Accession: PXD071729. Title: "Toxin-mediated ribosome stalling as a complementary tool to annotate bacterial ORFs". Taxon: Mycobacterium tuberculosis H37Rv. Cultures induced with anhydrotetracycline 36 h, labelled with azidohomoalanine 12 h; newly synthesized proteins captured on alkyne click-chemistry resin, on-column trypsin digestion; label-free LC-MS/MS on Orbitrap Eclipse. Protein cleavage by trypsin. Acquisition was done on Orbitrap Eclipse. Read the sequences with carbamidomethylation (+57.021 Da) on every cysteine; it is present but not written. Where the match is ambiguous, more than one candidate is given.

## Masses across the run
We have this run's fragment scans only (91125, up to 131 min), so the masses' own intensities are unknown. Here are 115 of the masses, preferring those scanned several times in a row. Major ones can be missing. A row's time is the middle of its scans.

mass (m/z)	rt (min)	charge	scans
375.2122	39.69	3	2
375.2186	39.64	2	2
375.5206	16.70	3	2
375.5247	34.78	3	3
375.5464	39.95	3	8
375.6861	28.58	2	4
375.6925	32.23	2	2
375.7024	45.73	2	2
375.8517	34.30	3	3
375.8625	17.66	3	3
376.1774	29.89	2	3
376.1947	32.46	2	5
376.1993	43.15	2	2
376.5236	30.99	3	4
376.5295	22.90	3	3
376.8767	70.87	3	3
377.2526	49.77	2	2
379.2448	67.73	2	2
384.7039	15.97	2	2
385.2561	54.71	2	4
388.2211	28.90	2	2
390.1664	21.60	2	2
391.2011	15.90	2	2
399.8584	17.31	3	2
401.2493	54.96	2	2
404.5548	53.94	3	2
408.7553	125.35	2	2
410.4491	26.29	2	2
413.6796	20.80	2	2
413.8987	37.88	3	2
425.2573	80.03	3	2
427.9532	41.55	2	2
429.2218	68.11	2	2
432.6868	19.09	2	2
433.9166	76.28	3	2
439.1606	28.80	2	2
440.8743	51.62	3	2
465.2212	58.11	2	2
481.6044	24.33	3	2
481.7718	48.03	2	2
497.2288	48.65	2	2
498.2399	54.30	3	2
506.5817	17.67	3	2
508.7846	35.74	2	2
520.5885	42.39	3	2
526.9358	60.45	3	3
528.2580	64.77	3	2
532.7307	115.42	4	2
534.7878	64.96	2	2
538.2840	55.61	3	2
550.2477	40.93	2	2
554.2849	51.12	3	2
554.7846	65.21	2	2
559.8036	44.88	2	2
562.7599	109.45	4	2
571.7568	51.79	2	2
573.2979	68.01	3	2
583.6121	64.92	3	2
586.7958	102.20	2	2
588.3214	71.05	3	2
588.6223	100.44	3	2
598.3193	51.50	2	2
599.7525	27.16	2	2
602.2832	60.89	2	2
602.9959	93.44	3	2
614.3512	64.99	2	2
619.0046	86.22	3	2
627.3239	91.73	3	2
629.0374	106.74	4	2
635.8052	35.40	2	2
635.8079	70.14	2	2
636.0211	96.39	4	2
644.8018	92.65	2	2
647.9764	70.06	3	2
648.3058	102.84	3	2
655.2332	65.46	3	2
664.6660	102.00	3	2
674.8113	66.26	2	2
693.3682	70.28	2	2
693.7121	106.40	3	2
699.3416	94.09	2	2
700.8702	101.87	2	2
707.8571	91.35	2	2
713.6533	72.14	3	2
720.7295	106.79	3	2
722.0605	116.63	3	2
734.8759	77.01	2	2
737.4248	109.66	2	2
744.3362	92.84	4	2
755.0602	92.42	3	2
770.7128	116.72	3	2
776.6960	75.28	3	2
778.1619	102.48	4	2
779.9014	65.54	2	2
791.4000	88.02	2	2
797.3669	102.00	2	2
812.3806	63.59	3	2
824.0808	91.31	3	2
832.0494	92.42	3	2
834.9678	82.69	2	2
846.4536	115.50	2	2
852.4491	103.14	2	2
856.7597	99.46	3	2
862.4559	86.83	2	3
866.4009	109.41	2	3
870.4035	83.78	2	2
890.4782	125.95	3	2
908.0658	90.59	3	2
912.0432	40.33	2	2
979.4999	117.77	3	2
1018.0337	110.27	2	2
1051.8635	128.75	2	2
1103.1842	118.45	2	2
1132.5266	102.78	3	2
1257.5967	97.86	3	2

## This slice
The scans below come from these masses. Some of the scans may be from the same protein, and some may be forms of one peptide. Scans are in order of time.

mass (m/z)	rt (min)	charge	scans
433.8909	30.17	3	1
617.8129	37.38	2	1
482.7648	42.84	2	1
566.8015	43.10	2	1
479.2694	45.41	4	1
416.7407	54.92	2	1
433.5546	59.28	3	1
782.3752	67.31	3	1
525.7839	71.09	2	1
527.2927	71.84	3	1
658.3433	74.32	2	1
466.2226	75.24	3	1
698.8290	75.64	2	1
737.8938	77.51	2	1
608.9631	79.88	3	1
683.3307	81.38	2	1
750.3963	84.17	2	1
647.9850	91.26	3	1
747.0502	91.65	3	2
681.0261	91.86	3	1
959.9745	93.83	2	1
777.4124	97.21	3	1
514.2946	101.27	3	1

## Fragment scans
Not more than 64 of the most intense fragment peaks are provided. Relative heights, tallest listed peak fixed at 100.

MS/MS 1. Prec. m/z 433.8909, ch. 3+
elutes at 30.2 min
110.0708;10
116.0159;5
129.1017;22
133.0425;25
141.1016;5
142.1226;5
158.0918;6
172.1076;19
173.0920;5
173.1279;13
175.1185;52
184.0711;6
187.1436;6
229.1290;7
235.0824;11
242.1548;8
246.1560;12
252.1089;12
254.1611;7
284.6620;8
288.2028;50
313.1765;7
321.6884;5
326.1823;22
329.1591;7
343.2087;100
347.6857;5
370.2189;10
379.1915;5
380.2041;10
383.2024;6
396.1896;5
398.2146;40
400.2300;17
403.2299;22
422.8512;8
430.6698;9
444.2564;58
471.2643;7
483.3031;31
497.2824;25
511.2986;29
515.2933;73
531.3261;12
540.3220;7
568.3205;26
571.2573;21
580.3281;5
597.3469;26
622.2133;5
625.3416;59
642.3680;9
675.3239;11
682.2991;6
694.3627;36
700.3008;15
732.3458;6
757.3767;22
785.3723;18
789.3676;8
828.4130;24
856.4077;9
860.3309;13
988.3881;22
Peak labels: 175.1185 is y_1 +R; 246.1560 is y_2 +A; 343.2087 is y_3 +P; 172.1076 is y_3^2+; 444.2564 is y_4 +T; 515.2933 is y_5 +A; 675.3239 is y_6 +C; 732.3458 is y_7 +G; 789.3676 is y_8 +G; 254.1611 is b_2 +RP; 398.2146 is b_4 +GS; 511.2986 is b_5 +I; 568.3205 is b_6 +G; 284.6620 is b_6^2+; 625.3416 is b_7 +G; 313.1765 is b_7^2+; 785.3723 is b_8 +C; 856.4077 is b_9 +A; 158.0918 is y_1-NH3; 229.1290 is y_2-NH3; 326.1823 is y_3-NH3; 497.2824 is y_5-H2O; 329.1591 is y_6-H2O^2+; 380.2041 is b_4-H2O; 370.2189 is a_4; 483.3031 is a_5; 540.3220 is a_6; 597.3469 is a_7; 757.3767 is a_8; 828.4130 is a_9; 173.0920 is internal AT; 133.0425 is imm(C(cam))
Sequence: RPGSIGGCATPAR (99%)
From: Large ribosomal subunit protein uL3 (rplC, P9WH87)
Probable second peptide in the scan: ITVGACEGSHDR (3+, m/z 434.54): 571.2573 is y_5; 700.3008 is y_6; 860.3309 is y_7; 988.3881 is y_9

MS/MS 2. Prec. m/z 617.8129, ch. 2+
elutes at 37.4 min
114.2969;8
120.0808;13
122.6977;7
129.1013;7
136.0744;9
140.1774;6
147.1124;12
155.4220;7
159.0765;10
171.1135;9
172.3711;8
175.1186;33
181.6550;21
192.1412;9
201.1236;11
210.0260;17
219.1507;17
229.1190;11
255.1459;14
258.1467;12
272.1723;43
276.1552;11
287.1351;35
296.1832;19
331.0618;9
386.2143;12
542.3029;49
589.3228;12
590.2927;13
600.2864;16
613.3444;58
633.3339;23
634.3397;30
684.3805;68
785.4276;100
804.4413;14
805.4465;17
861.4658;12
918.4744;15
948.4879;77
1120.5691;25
Peak labels: 175.1186 is y_1 +R; 272.1723 is y_2 +P; 386.2143 is y_3 +N; 542.3029 is y_5 +GV; 613.3444 is y_6 +A; 684.3805 is y_7 +A; 785.4276 is y_8 +T; 948.4879 is y_9 +Y; 159.0765 is b_2 +TG; 287.1351 is b_3 +Q; 255.1459 is y_2-NH3; 136.0744 is imm(Y)
Sequence: TGQYTAAGVNPR (99%)
From: Large ribosomal subunit protein uL3 (rplC, P9WH87)

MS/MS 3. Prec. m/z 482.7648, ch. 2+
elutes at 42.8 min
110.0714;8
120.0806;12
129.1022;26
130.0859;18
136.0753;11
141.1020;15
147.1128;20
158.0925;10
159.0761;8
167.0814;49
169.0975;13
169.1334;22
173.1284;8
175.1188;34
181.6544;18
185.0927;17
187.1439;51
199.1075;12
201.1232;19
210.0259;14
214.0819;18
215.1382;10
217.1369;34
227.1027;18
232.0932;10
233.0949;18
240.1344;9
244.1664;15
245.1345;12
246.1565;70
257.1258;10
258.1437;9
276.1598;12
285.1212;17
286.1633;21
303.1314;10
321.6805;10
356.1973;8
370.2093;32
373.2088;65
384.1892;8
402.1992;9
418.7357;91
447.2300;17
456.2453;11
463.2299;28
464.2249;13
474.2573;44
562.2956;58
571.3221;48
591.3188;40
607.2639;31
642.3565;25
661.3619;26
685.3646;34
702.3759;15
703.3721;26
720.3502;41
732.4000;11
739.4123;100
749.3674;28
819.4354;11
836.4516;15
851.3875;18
Peak labels: 175.1188 is y_1 +R; 246.1565 is y_2 +A; 571.3221 is y_5 +PLD; 286.1633 is y_5^2+; 642.3565 is y_6 +A; 321.6805 is y_6^2+; 739.4123 is y_7 +P; 370.2093 is y_7^2+; 418.7357 is y_8^2+ +P; 158.0925 is y_1-NH3; 819.4354 is y_8-NH3
Sequence: GAPPAPLDAR (99%)
From: Uncharacterized protein (Rv1048c, P96353)

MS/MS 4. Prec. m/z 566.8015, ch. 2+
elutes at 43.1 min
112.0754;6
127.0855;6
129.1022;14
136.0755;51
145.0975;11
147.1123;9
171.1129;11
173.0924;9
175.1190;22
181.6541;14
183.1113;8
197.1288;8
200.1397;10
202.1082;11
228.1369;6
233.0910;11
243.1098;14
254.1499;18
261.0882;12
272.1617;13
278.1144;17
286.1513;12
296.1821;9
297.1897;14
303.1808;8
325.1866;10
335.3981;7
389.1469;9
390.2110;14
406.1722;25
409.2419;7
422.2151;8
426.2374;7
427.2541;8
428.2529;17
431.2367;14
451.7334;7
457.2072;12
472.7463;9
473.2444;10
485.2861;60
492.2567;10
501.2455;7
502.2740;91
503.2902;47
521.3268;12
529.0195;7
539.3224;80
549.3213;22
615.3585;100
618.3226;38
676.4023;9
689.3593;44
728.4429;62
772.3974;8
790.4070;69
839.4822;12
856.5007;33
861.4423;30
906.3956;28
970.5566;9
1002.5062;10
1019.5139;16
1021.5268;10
Peak labels: 175.1190 is y_1 +R; 303.1808 is y_2 +Q; 390.2110 is y_3 +S; 503.2902 is y_4 +L; 618.3226 is y_5 +D; 689.3593 is y_6 +A; 790.4070 is y_7 +T; 861.4423 is y_8 +A; 1019.5139 is y_10 +GT; 171.1129 is b_2 +LG; 272.1617 is b_3 +T; 286.1513 is y_2-NH3; 485.2861 is y_4-H2O; 772.3974 is y_7-H2O; 472.7463 is y_9-H2O^2+; 254.1499 is b_3-H2O; 325.1866 is b_4-H2O; 426.2374 is b_5-H2O; 473.2444 is y_9-H2O^2+ isotope
Sequence: LGTATADLSQR (99%)
From: RNA polymerase sigma factor SigF (sigF, P9WGI3)
Probable second peptide in the scan: YNQLIAQQR (2+, m/z 567.31): 278.1144 is b_2; 406.1722 is b_3; 431.2367 is y_3; 502.2740 is y_4; 615.3585 is y_5; 728.4429 is y_6; 856.5007 is y_7

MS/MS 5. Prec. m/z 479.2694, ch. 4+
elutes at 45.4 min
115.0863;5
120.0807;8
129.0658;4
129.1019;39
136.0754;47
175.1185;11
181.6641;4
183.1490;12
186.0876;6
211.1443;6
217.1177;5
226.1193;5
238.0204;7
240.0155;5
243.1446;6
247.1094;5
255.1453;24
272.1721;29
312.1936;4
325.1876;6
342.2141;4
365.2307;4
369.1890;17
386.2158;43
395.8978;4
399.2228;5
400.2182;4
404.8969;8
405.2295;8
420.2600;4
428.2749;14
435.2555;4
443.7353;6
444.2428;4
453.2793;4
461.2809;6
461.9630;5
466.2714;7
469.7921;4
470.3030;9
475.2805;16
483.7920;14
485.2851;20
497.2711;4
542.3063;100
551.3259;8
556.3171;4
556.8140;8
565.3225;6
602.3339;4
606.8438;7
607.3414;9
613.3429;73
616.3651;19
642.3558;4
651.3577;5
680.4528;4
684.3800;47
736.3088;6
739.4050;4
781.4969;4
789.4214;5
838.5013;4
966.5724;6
Compared with scan 2, this peptide measures about 679.44 Da heavier. Recurring here: that scan's y_1, y_2, y_3, y_5, y_6 and y_7. Moved by the same mass: that scan's b_3 to 966.5724 (b_9 here).
Peak labels: 175.1185 is y_1 +R; 272.1721 is y_2 +P; 386.2158 is y_3 +N; 485.2851 is y_4 +V; 243.1446 is y_4^2+; 542.3063 is y_5 +G; 613.3429 is y_6 +A; 684.3800 is y_7 +A; 342.2141 is b_3 +KVN; 470.3030 is b_4 +K; 680.4528 is b_6 +PL; 781.4969 is b_7 +T; 966.5724 is b_9 +GQ; 483.7920 is b_9^2+; 565.3225 is b_10^2+ +Y; 651.3577 is b_12^2+ +TA; 255.1453 is y_2-NH3; 369.1890 is y_3-NH3; 211.1443 is b_2-NH3; 325.1876 is b_3-NH3; 453.2793 is b_4-NH3; 475.2805 is b_9-NH3^2+; 556.3171 is b_10-H2O^2+; 556.8140 is b_10-NH3^2+; 606.8438 is b_11-H2O^2+; 607.3414 is b_11-NH3^2+; 642.3558 is b_12-H2O^2+; 129.0658 is internal AG; 186.0876 is internal GQ; 312.1936 is internal PLT; 400.2182 is internal LTGQ; 497.2711 is internal PLTGQ; 136.0754 is imm(Y)
Sequence: KVNKPLTGQYTAAGVNPR (99%)
From: Large ribosomal subunit protein uL3 (rplC, P9WH87)

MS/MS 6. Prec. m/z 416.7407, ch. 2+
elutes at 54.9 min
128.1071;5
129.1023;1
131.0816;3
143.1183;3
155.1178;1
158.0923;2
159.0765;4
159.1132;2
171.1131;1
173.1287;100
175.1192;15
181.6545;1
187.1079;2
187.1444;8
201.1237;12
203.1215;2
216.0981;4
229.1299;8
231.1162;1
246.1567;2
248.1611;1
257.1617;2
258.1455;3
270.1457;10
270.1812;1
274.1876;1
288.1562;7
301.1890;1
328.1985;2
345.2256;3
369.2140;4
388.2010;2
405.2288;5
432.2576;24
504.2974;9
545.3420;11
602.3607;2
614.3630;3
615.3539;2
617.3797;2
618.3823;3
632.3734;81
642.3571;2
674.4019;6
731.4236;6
Peak labels: 175.1192 is y_1 +R; 274.1876 is y_2 +V; 405.2288 is y_3 +M; 504.2974 is y_4 +V; 617.3797 is y_5 +L; 674.4019 is y_6 +G; 731.4236 is y_7 +G; 159.0765 is b_2 +TG; 216.0981 is b_3 +G; 158.0923 is y_1-NH3; 257.1617 is y_2-NH3; 388.2010 is y_3-NH3; 131.0816 is a_2
Sequence: TGGLVMVR (99%)
From: Large ribosomal subunit protein uL3 (rplC, P9WH87)
Probable second peptide in the scan: SISISVAR (2+, m/z 416.75): 201.1237 is b_2; 246.1567 is y_2; 288.1562 is b_3; 345.2256 is y_3; 432.2576 is y_4; 545.3420 is y_5; 632.3734 is y_6

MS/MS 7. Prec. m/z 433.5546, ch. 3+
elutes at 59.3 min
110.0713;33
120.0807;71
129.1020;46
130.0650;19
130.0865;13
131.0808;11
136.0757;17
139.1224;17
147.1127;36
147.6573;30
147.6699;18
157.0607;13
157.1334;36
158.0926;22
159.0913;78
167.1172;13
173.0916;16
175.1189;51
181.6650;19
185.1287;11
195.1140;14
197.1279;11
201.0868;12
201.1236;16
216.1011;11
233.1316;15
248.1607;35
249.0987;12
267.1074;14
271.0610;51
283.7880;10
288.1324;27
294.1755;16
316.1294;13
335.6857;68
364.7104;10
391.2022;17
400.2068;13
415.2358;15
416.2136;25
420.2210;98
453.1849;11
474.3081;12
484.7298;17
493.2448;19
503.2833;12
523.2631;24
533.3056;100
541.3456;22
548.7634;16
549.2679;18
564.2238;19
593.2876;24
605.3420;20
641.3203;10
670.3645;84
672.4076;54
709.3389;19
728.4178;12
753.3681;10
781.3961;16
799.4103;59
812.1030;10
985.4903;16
Peak labels: 175.1189 is y_1 +R; 420.2210 is y_4 +SAS; 533.3056 is y_5 +L; 670.3645 is y_6 +H; 335.6857 is y_6^2+; 799.4103 is y_7 +E; 400.2068 is y_7^2+; 985.4903 is y_8 +W; 493.2448 is y_8^2+; 593.2876 is y_10^2+ +AE; 185.1287 is b_2 +IA; 158.0926 is y_1-NH3; 781.3961 is y_7-H2O; 391.2022 is y_7-H2O^2+; 484.7298 is y_8-NH3^2+; 548.7634 is y_9-H2O^2+; 167.1172 is b_2-H2O; 157.1334 is a_2; 173.0916 is internal AE-CO; 201.0868 is internal AE; 201.1236 is internal LS; 249.0987 is internal EH-H2O; 267.1074 is internal EH; 288.1324 is internal EW-CO; 316.1294 is internal EW; 110.0713 is imm(H); 159.0913 is imm(W); 549.2679 is y_9-H2O^2+ isotope
Sequence: IAEWEHLSASR (99%)
From: NAD-specific glutamate dehydrogenase (gdh, O53203)

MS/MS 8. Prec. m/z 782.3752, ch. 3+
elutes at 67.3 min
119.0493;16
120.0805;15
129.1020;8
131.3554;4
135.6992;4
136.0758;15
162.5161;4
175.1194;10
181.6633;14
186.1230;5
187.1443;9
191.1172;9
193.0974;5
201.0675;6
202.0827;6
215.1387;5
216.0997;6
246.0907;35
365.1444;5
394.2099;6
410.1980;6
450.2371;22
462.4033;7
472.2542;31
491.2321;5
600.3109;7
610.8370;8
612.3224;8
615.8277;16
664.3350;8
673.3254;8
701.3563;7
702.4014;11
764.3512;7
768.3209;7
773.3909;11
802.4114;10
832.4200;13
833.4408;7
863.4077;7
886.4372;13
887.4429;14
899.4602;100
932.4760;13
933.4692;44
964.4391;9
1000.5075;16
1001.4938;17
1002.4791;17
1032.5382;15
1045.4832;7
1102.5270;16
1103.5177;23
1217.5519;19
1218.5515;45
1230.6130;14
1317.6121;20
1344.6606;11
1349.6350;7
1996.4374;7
Peak labels: 175.1194 is y_1 +R; 472.2542 is y_4 +PAE; 600.3109 is y_5 +Q; 701.3563 is y_6 +T; 802.4114 is y_7 +T; 899.4602 is y_8 +P; 450.2371 is y_8^2+; 1000.5075 is y_9 +T; 202.0827 is b_3 +SGG; 365.1444 is b_4 +Y; 768.3209 is b_9; 1344.6606 is y_12-H2O; 673.3254 is y_12-NH3^2+; 964.4391 is b_11-H2O; 120.0805 is imm(F); 136.0758 is imm(Y)
Sequence: SGGYTASSGITFSQTPTTQPAER selected as M+1 (90%)
From: Signal recognition particle receptor FtsY (ftsY, P9WGD9)

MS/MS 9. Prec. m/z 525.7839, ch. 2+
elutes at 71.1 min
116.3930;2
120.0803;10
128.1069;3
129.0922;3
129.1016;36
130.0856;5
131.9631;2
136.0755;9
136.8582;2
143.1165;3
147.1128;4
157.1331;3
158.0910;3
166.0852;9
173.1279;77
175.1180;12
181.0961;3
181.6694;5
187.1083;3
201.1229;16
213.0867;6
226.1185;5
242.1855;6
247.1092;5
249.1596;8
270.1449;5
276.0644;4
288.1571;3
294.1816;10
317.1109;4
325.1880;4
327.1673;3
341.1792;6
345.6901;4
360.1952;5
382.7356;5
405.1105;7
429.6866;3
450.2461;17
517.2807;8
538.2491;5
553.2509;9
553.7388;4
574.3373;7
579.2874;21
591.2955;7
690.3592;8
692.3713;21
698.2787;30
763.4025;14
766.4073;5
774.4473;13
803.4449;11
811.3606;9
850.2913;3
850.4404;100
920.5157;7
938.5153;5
Peak labels: 175.1180 is y_1 +R; 450.2461 is y_4 +GAF; 579.2874 is y_5 +E; 692.3713 is y_6 +L; 763.4025 is y_7 +A; 850.4404 is y_8 +S; 201.1229 is b_2 +TV; 288.1571 is b_3 +S; 158.0910 is y_1-NH3; 270.1449 is b_3-H2O; 341.1792 is b_4-H2O; 173.1279 is a_2; 187.1083 is internal VS; 120.0803 is imm(F)
Sequence: TVSALEGAFR (99%)
From: Uncharacterized protein (Rv1048c, P96353)

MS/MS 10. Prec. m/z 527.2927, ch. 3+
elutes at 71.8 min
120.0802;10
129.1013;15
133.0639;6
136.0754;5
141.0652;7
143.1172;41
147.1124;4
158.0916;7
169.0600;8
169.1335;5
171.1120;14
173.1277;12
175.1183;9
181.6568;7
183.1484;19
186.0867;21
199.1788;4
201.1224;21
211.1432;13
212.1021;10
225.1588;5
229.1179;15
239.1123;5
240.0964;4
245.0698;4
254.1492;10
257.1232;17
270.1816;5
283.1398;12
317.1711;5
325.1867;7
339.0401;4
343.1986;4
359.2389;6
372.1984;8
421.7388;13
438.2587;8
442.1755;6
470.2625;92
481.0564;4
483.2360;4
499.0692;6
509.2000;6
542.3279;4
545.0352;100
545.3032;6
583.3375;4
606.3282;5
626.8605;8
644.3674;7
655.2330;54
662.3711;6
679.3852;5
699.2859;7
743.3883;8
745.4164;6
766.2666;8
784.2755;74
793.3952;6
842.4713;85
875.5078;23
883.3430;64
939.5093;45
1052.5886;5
Peak labels: 147.1124 is y_1 +K; 606.3282 is y_5; 743.3883 is y_6 +H; 372.1984 is y_6^2+; 842.4713 is y_7 +V; 421.7388 is y_7^2+; 939.5093 is y_8 +P; 470.2625 is y_8^2+; 1052.5886 is y_9 +L; 583.3375 is y_10^2+ +L; 626.8605 is y_11^2+ +S; 662.3711 is y_12^2+ +A; 186.0867 is b_2 +AN; 257.1232 is b_3 +A; 129.1013 is y_1-H2O; 542.3279 is y_5-CH4SO; 679.3852 is y_6-CH4SO; 875.5078 is y_8-CH4SO; 438.2587 is y_8-CH4SO^2+; 169.0600 is b_2-NH3; 239.1123 is b_3-H2O; 240.0964 is b_3-NH3; 158.0916 is a_2; 343.1986 is internal AASL
Sequence: ANAASLLPVHAM(+15.99)QIK (99%)
From: NAD-specific glutamate dehydrogenase (gdh, O53203)

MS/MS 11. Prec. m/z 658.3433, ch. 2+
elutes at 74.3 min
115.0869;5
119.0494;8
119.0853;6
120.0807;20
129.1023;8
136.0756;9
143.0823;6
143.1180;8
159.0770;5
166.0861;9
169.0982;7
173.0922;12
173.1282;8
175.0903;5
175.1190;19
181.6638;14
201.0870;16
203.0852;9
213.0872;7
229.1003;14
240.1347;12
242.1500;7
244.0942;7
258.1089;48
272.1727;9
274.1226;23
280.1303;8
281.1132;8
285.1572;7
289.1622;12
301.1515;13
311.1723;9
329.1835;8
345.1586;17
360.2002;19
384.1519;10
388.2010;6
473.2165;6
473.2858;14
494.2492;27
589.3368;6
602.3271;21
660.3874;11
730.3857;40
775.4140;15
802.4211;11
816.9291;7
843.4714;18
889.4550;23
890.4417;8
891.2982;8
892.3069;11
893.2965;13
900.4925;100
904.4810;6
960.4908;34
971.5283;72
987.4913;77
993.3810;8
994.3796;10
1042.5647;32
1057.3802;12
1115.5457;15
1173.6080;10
Peak labels: 175.1190 is y_1 +R; 289.1622 is y_3 +GG; 360.2002 is y_4 +A; 473.2858 is y_5 +I; 602.3271 is y_6 +E; 730.3857 is y_7 +Q; 843.4714 is y_8 +L; 900.4925 is y_9 +G; 971.5283 is y_10 +A; 1042.5647 is y_11 +A; 1173.6080 is y_12 +M; 143.0823 is b_2 +AA; 274.1226 is b_3 +M; 345.1586 is b_4 +A; 473.2165 is b_6 +AG; 115.0869 is a_2; 175.0903 is internal AM-CO; 203.0852 is internal AM; 242.1500 is internal LQ; 258.1089 is internal QE
Sequence: AAMAAGLQEIAGGR (99%)
From: Uncharacterized protein (Rv1048c, P96353)

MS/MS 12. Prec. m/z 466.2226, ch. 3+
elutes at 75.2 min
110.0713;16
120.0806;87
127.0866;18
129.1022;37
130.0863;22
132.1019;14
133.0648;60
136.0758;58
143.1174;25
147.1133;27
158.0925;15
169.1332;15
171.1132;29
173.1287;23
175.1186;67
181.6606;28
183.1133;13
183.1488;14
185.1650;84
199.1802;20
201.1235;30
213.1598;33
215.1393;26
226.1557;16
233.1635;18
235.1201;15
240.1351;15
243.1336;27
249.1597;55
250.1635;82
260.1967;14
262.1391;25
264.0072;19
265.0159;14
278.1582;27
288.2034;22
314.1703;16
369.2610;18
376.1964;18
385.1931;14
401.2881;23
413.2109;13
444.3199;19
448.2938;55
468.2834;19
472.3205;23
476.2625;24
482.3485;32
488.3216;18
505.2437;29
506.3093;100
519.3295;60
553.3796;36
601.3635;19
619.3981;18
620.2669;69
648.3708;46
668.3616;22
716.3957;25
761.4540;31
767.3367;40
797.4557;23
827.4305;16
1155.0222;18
Peak labels: 175.1186 is y_1 +R; 376.1964 is y_3 +SN; 505.2437 is y_4 +E; 620.2669 is y_5 +D; 767.3367 is y_6 +F; 171.1132 is b_2 +LG; 158.0925 is y_1-NH3; 385.1931 is b_4-H2O; 143.1174 is a_2; 120.0806 is imm(F)
Sequence: LGMTQVFDESNR (99%)
From: Large ribosomal subunit protein uL3 (rplC, P9WH87)

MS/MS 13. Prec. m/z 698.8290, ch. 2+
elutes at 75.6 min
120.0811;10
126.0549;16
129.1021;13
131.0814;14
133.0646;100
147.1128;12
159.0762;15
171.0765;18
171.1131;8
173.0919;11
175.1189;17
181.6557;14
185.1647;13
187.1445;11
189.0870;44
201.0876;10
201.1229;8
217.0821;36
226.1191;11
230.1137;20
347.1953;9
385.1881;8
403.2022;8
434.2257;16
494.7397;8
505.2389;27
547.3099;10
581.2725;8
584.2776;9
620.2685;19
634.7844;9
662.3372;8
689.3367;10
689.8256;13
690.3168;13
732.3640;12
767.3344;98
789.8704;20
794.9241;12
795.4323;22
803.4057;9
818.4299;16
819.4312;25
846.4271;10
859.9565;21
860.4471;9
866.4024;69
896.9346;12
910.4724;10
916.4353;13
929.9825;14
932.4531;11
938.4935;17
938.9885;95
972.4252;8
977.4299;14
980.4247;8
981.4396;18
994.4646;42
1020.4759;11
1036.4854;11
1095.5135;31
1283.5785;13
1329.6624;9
Same neutral mass as scan 12, at another charge and at about the same time. Recurring here: scan 12's b_2, y_1, y_4, y_5 and y_6.
Peak labels: 175.1189 is y_1 +R; 505.2389 is y_4 +ESN; 620.2685 is y_5 +D; 767.3344 is y_6 +F; 866.4024 is y_7 +V; 994.4646 is y_8 +Q; 1095.5135 is y_9 +T; 1283.5785 is y_11 +GM; 171.1131 is b_2 +LG; 403.2022 is b_4 +MT; 977.4299 is y_8-NH3; 385.1881 is b_4-H2O; 689.8256 is prec-H2O^2+; 690.3168 is prec-NH3^2+; 120.0811 is imm(F)
Sequence: LGMTQVFDESNR (99%)
From: Large ribosomal subunit protein uL3 (rplC, P9WH87)
Probable second peptide in the scan: SEGTEFRPGVNVGVDISAEK (3+, m/z 697.68): 147.1128 is y_1; 217.0821 is b_2; 347.1953 is y_3; 434.2257 is y_4; 547.3099 is y_5; 662.3372 is y_6; 818.4299 is y_8

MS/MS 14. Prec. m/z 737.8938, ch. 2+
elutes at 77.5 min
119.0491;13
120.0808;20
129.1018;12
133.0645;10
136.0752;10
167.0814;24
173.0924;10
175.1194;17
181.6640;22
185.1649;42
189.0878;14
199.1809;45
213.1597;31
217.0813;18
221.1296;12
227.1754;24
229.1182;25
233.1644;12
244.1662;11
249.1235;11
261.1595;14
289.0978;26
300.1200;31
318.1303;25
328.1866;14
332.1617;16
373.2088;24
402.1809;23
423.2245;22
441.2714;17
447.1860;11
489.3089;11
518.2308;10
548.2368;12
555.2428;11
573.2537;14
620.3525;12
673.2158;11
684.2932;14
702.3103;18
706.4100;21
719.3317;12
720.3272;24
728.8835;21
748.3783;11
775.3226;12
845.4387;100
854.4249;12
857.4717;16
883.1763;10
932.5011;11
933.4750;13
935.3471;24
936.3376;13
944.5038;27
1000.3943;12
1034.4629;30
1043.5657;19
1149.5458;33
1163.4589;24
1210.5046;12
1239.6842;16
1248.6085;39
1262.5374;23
Peak labels: 373.2088 is y_3 +PEK; 1149.5458 is y_10; 1248.6085 is y_11 +V; 227.1754 is b_2 +LI; 441.2714 is b_4 +VD; 129.1018 is y_1-H2O; 199.1809 is a_2; 728.8835 is prec-H2O^2+; 136.0752 is imm(Y)
Sequence: LIVDGAEYQLPEK (90%)
From: Putative FAD-containing monooxygenase MymA (mymA, P9WNF7)

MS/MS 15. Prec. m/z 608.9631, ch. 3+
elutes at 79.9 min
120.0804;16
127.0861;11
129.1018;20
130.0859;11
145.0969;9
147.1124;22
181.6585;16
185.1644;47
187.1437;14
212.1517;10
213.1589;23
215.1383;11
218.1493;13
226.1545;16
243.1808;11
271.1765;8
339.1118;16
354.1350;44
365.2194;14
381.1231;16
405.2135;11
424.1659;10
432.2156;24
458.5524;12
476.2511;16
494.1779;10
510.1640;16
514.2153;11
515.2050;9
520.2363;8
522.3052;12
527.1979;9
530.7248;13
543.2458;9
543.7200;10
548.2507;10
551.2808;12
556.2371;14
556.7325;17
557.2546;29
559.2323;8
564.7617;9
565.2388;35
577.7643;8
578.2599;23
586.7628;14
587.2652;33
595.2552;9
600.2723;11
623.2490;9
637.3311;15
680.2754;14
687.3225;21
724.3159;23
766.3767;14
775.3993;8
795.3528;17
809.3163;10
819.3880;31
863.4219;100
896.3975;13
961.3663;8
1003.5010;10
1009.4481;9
Peak labels: 522.3052 is y_4; 637.3311 is y_5 +D; 766.3767 is y_6 +E; 863.4219 is y_7 +P; 432.2156 is y_7^2+; 520.2363 is b_5; 145.0969 is a_2; 120.0804 is imm(F)
Sequence: TAAEFASQGVPEDLAYR (90%)
From: NAD-specific glutamate dehydrogenase (gdh, O53203)

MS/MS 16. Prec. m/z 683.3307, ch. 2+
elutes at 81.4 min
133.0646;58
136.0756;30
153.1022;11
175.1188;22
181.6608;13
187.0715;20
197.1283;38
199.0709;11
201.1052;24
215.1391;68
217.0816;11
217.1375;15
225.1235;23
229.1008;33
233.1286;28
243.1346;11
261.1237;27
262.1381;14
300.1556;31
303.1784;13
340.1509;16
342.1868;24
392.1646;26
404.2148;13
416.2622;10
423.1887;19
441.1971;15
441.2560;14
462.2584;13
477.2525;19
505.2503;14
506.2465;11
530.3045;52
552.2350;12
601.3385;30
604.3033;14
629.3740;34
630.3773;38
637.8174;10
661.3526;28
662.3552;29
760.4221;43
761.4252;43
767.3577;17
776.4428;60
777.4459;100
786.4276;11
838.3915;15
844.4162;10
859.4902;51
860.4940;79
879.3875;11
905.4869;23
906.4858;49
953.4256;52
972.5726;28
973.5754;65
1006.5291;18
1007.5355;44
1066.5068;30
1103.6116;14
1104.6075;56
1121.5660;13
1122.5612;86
Peak labels: 262.1381 is y_2 +DK; 404.2148 is y_4 +AA; 767.3577 is y_7 +YAE; 838.3915 is y_8 +A; 953.4256 is y_9 +D; 1066.5068 is y_10 +L; 187.0715 is b_2 +DA; 300.1556 is b_3 +L; 136.0756 is imm(Y)
Sequence: DALLDAYAEAADK (90%)
From: Uncharacterized protein (Rv1048c, P96353)
Probable second peptide in the scan: ELDTEFVNLQR (2+, m/z 682.35): 175.1188 is y_1; 243.1346 is b_2; 303.1784 is y_2; 416.2622 is y_3; 530.3045 is y_4; 629.3740 is y_5; 776.4428 is y_6; 905.4869 is y_7; 1006.5291 is y_8; 1121.5660 is y_9

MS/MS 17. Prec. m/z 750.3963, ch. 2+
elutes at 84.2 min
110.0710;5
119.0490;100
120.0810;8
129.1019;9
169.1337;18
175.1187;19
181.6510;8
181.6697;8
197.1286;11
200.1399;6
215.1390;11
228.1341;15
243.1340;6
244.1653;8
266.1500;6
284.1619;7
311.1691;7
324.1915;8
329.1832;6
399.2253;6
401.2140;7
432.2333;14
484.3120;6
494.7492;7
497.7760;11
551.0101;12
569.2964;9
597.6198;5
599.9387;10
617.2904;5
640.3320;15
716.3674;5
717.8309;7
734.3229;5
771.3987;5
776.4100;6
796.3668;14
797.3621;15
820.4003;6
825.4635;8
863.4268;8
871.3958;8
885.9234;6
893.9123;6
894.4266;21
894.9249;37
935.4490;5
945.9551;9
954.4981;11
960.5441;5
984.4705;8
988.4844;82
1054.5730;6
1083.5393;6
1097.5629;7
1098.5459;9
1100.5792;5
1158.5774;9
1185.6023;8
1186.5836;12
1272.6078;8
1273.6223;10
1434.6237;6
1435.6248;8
Peak labels: 175.1187 is y_1 +R; 820.4003 is y_7; 988.4844 is y_9 +PA; 494.7492 is y_9^2+; 1158.5774 is y_11 +GL; 243.1340 is b_2 +EL; 399.2253 is b_4 +VG; 1083.5393 is y_10-H2O; 324.1915 is b_3-H2O; 215.1390 is a_2; 120.0810 is imm(F)
Sequence: ELVGLPAGSPEFQR (90%)
From: RNA polymerase sigma factor SigF (sigF, P9WGI3)
Probable second peptide in the scan: AGVMTPVSACSSGSEAIAHAWR (3+, m/z 749.02): 228.1341 is b_3; 432.2333 is y_3; 569.2964 is y_4; 640.3320 is y_5

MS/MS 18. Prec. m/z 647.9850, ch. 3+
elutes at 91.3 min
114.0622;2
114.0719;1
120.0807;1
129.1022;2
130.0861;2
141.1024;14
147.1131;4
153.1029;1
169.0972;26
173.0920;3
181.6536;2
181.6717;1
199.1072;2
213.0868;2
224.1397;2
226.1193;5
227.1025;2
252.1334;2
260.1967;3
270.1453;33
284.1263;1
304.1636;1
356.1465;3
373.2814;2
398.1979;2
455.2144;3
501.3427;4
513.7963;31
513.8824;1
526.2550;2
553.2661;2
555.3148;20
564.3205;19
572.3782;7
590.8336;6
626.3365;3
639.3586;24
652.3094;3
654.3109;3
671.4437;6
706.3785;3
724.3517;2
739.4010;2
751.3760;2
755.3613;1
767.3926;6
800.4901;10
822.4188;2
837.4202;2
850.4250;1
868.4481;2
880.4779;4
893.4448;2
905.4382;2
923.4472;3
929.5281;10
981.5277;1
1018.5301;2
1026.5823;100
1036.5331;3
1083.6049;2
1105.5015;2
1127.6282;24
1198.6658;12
Peak labels: 304.1636 is y_2 +ER; 652.3094 is y_5 +SW(+3.99)A; 751.3760 is y_6 +V; 822.4188 is y_7 +A; 893.4448 is y_8 +A; 553.2661 is y_10^2+ +PD; 626.3365 is b_5; 837.4202 is b_7 +PN; 120.0807 is imm(F)
Sequence: HIFLDPNPDAAVSW(+3.99)AER (40%); none of these (60%)
From: NAD-specific glutamate dehydrogenase (gdh, O53203), if the peptide is right

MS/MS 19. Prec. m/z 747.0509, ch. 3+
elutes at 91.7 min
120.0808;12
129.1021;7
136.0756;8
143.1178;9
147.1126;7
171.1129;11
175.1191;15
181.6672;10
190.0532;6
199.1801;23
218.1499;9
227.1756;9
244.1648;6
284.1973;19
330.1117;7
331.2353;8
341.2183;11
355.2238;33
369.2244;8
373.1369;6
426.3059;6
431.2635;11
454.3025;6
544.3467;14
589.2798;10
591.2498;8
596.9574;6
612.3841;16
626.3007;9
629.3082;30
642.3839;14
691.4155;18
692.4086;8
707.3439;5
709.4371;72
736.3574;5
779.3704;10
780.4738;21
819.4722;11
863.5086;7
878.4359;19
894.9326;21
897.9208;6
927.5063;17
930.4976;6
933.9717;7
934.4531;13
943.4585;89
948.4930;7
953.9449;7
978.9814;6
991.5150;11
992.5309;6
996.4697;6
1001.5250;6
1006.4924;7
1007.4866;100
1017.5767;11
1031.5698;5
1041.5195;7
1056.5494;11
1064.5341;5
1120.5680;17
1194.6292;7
Peak labels: 175.1191 is y_1 +R; 612.3841 is y_5; 709.4371 is y_6 +P; 355.2238 is y_6^2+; 780.4738 is y_7 +A; 927.5063 is y_8 +M(+15.99); 1056.5494 is y_9 +E; 171.1129 is b_2 +AV; 284.1973 is b_3 +L; 341.2183 is b_4 +G; 454.3025 is b_5 +I; 1041.5195 is b_12; 692.4086 is y_6-NH3; 863.5086 is y_8-CH4SO; 143.1178 is a_2; 426.3059 is a_5
Sequence: AVLGIDGSVDGGAAEM(+15.99)APPNLIR (99%)
From: NAD-specific glutamate dehydrogenase (gdh, O53203)

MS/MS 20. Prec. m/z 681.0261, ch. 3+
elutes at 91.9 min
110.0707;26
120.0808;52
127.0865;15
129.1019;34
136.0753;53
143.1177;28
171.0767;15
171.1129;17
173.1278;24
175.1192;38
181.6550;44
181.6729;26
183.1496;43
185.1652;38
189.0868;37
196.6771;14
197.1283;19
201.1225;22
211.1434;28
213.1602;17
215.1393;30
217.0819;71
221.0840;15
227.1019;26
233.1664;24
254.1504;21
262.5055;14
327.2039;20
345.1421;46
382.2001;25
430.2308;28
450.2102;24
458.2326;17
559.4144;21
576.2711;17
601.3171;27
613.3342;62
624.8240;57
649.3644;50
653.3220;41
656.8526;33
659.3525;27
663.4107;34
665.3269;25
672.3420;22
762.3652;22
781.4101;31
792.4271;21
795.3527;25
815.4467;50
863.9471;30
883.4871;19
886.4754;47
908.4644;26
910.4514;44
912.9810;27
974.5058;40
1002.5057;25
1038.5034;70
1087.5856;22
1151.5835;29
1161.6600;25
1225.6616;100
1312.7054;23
Peak labels: 601.3171 is y_5; 815.4467 is y_7 +TL; 886.4754 is y_8 +A; 1225.6616 is y_11 +PEL; 613.3342 is y_11^2+; 1312.7054 is y_12 +S; 656.8526 is y_12^2+; 792.4271 is y_15^2+ +GLT; 217.0819 is b_2 +SE; 345.1421 is b_4 +AG; 458.2326 is b_5 +I; 129.1019 is y_1-H2O; 1161.6600 is y_11-CH4SO; 189.0868 is a_2; 430.2308 is a_5; 110.0707 is imm(H)
Sequence: SEAGIGLTSPELATLM(+15.99)AHVK (90%)
From: NAD-specific glutamate dehydrogenase (gdh, O53203)

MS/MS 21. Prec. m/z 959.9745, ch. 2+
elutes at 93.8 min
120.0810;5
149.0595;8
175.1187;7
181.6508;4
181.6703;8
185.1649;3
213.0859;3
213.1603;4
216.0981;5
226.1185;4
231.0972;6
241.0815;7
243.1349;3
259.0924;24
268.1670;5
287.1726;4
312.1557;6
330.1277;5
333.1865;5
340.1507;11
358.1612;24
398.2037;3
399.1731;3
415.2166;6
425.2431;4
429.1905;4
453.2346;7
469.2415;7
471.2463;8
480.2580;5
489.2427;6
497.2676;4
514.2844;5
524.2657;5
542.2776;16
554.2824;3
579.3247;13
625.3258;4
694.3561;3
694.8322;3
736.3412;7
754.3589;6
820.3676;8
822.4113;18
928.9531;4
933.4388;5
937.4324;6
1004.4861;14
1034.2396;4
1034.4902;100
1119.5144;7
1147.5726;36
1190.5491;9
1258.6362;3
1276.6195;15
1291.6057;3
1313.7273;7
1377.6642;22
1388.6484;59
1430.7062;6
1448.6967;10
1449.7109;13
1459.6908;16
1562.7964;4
Peak labels: 175.1187 is y_1 +R; 333.1865 is y_3 +AS; 480.2580 is y_4 +F; 579.3247 is y_5 +V; 694.3561 is y_6 +D; 822.4113 is y_7 +Q; 937.4324 is y_8 +D; 1034.4902 is y_9 +P; 1147.5726 is y_10 +L; 1276.6195 is y_11 +E; 1377.6642 is y_12 +T; 1448.6967 is y_13 +A; 259.0924 is b_2 +EE; 358.1612 is b_3 +V; 471.2463 is b_4 +L; 542.2776 is b_5 +A; 1430.7062 is y_13-H2O; 241.0815 is b_2-H2O; 340.1507 is b_3-H2O; 453.2346 is b_4-H2O; 524.2657 is b_5-H2O; 625.3258 is b_6-H2O; 754.3589 is b_7-H2O; 231.0972 is a_2; 514.2844 is a_5; 185.1649 is internal VL-CO; 213.0859 is internal PD; 213.1603 is internal VL; 243.1349 is internal EL; 415.2166 is internal LATE; 120.0810 is imm(F); 1449.7109 is y_13 isotope
Sequence: EEVLATELPDQDVFASR (99%)
From: NAD-specific glutamate dehydrogenase (gdh, O53203)
Probable second peptide in the scan: AGSVM(+15.99)APTADALYDFYGR (2+, m/z 960.95): 216.0981 is b_3; 820.3676 is y_6; 1004.4861 is y_8; 1119.5144 is y_9; 1190.5491 is y_10; 1388.6484 is y_12; 1459.6908 is y_13

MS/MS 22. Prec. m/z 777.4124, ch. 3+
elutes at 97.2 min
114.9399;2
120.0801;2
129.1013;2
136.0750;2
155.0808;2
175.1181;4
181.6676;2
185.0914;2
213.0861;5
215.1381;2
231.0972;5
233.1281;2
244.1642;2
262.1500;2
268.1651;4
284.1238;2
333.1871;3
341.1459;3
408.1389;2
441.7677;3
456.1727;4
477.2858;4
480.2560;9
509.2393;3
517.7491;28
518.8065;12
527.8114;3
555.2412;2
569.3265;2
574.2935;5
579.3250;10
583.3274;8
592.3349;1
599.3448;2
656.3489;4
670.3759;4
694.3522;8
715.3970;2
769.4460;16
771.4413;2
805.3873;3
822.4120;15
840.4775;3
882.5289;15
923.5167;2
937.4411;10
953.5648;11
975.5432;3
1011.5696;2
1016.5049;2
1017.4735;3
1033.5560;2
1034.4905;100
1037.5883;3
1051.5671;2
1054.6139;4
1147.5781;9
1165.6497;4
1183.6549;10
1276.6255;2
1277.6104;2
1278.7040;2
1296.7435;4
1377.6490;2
Relative to scan 21, this peptide measures about 411.28 Da heavier. Shared peaks include scan 21's y_5, y_6, y_7, y_8, y_9, y_10, y_11 and y_12. Moved by the same mass: that scan's b_2 to 670.3759 (b_6 here), b_3 to 769.4460 (b_7 here), b_4 to 882.5289 (b_8 here), b_5 to 953.5648 (b_9 here).
Peak labels: 175.1181 is y_1 +R; 262.1500 is y_2 +S; 333.1871 is y_3 +A; 480.2560 is y_4 +F; 579.3250 is y_5 +V; 694.3522 is y_6 +D; 822.4120 is y_7 +Q; 937.4411 is y_8 +D; 1034.4905 is y_9 +P; 517.7491 is y_9^2+; 1147.5781 is y_10 +L; 574.2935 is y_10^2+; 1276.6255 is y_11 +E; 1377.6490 is y_12 +T; 670.3759 is b_6; 769.4460 is b_7 +V; 882.5289 is b_8 +L; 441.7677 is b_8^2+; 953.5648 is b_9 +A; 477.2858 is b_9^2+; 1054.6139 is b_10 +T; 527.8114 is b_10^2+; 1183.6549 is b_11 +E; 592.3349 is b_11^2+; 1296.7435 is b_12 +L; 805.3873 is y_7-NH3; 1017.4735 is y_9-NH3; 509.2393 is y_9-NH3^2+; 1037.5883 is b_10-NH3; 518.8065 is b_10-H2O^2+; 1165.6497 is b_11-H2O; 583.3274 is b_11-H2O^2+; 185.0914 is internal PD-CO; 213.0861 is internal PD; 231.0972 is internal TE; 341.1459 is internal PDQ; 456.1727 is internal PDQD; 555.2412 is internal PDQDV; 120.0801 is imm(F)
Sequence: LGLKEEVLATELPDQDVFASR (99%)
From: NAD-specific glutamate dehydrogenase (gdh, O53203)

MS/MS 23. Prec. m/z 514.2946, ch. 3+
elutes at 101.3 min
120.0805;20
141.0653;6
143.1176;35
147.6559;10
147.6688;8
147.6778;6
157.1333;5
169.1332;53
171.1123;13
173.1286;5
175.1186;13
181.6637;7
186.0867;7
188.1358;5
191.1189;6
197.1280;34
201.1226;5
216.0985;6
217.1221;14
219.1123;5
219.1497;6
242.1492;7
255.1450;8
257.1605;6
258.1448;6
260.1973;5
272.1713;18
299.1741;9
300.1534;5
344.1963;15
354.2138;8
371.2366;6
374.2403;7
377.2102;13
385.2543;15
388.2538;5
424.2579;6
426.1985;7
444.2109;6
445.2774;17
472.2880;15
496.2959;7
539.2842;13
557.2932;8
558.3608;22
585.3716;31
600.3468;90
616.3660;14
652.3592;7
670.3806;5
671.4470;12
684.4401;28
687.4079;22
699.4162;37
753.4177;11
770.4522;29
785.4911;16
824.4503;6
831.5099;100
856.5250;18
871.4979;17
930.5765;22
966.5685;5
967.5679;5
Peak labels: 175.1186 is y_1 +R; 272.1713 is y_2 +P; 385.2543 is y_3 +L; 257.1605 is y_4^2+ +Q; 600.3468 is y_5 +S; 699.4162 is y_6 +V; 770.4522 is y_7 +A; 871.4979 is y_8 +T; 171.1123 is b_2 +LG; 444.2109 is b_5 +TDG; 557.2932 is b_6 +L; 670.3806 is b_7 +L; 255.1450 is y_2-NH3; 966.5685 is y_9-H2O; 967.5679 is y_9-NH3; 426.1985 is b_5-H2O; 539.2842 is b_6-H2O; 652.3592 is b_7-H2O; 753.4177 is b_8-H2O; 824.4503 is b_9-H2O; 143.1176 is a_2; 258.1448 is internal AVS
Sequence: LGTDGLLTAVSQLPR (99%)
From: NAD-specific glutamate dehydrogenase (gdh, O53203)

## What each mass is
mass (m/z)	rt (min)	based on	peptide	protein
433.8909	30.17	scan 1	RPGSIGGCATPAR	rplC
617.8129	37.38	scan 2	TGQYTAAGVNPR	rplC
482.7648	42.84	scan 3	GAPPAPLDAR	Uncharacterized protein (P96353)
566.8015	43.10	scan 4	LGTATADLSQR	sigF
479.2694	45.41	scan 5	KVNKPLTGQYTAAGVNPR	rplC
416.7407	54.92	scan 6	TGGLVMVR	rplC
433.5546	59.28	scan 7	IAEWEHLSASR	gdh
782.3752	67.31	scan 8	SGGYTASSGITFSQTPTTQPAER selected as M+1	ftsY
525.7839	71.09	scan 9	TVSALEGAFR	Uncharacterized protein (P96353)
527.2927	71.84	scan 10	ANAASLLPVHAM(+15.99)QIK	gdh
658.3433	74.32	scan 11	AAMAAGLQEIAGGR	Uncharacterized protein (P96353)
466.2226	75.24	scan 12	LGMTQVFDESNR	rplC
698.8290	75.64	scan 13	LGMTQVFDESNR	rplC
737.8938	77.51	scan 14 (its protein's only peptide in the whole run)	LIVDGAEYQLPEK	mymA (rests on one peptide)
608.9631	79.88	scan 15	TAAEFASQGVPEDLAYR	gdh
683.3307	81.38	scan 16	DALLDAYAEAADK	Uncharacterized protein (P96353)
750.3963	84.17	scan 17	ELVGLPAGSPEFQR	sigF
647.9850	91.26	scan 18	HIFLDPNPDAAVSW(+3.99)AER (only a guess)	gdh, if the peptide is right
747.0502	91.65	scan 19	AVLGIDGSVDGGAAEM(+15.99)APPNLIR	gdh
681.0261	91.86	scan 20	SEAGIGLTSPELATLM(+15.99)AHVK	gdh
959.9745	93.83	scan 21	EEVLATELPDQDVFASR	gdh
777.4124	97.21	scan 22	LGLKEEVLATELPDQDVFASR	gdh
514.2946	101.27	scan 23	LGTDGLLTAVSQLPR	gdh

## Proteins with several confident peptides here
- Scans 1, 2, 5, 6, 12 and 13: 5 peptides of Large ribosomal subunit protein uL3 (rplC, P9WH87). These scans cover residues 11-22, 61-78, 147-159 and 202-209 of its 217 residues.
- Scans 3, 9, 11 and 16: 4 peptides of Uncharacterized protein (Rv1048c, P96353). These scans cover residues 40-49, 145-154, 222-234 and 304-317 of its 371 residues.
- Scans 4 and 17: 2 peptides of RNA polymerase sigma factor SigF (sigF, P9WGI3). These scans cover residues 25-38 and 127-137 of its 261 residues.
- Scans 7, 10, 15, 19, 20, 21, 22 and 23: 8 peptides of NAD-specific glutamate dehydrogenase (gdh, O53203). These scans cover residues 1072-1094, 1235-1249, 1274-1314, 1463-1479, 1517-1531 and 1572-1582 of its 1624 residues. Scan 18 may belong here too.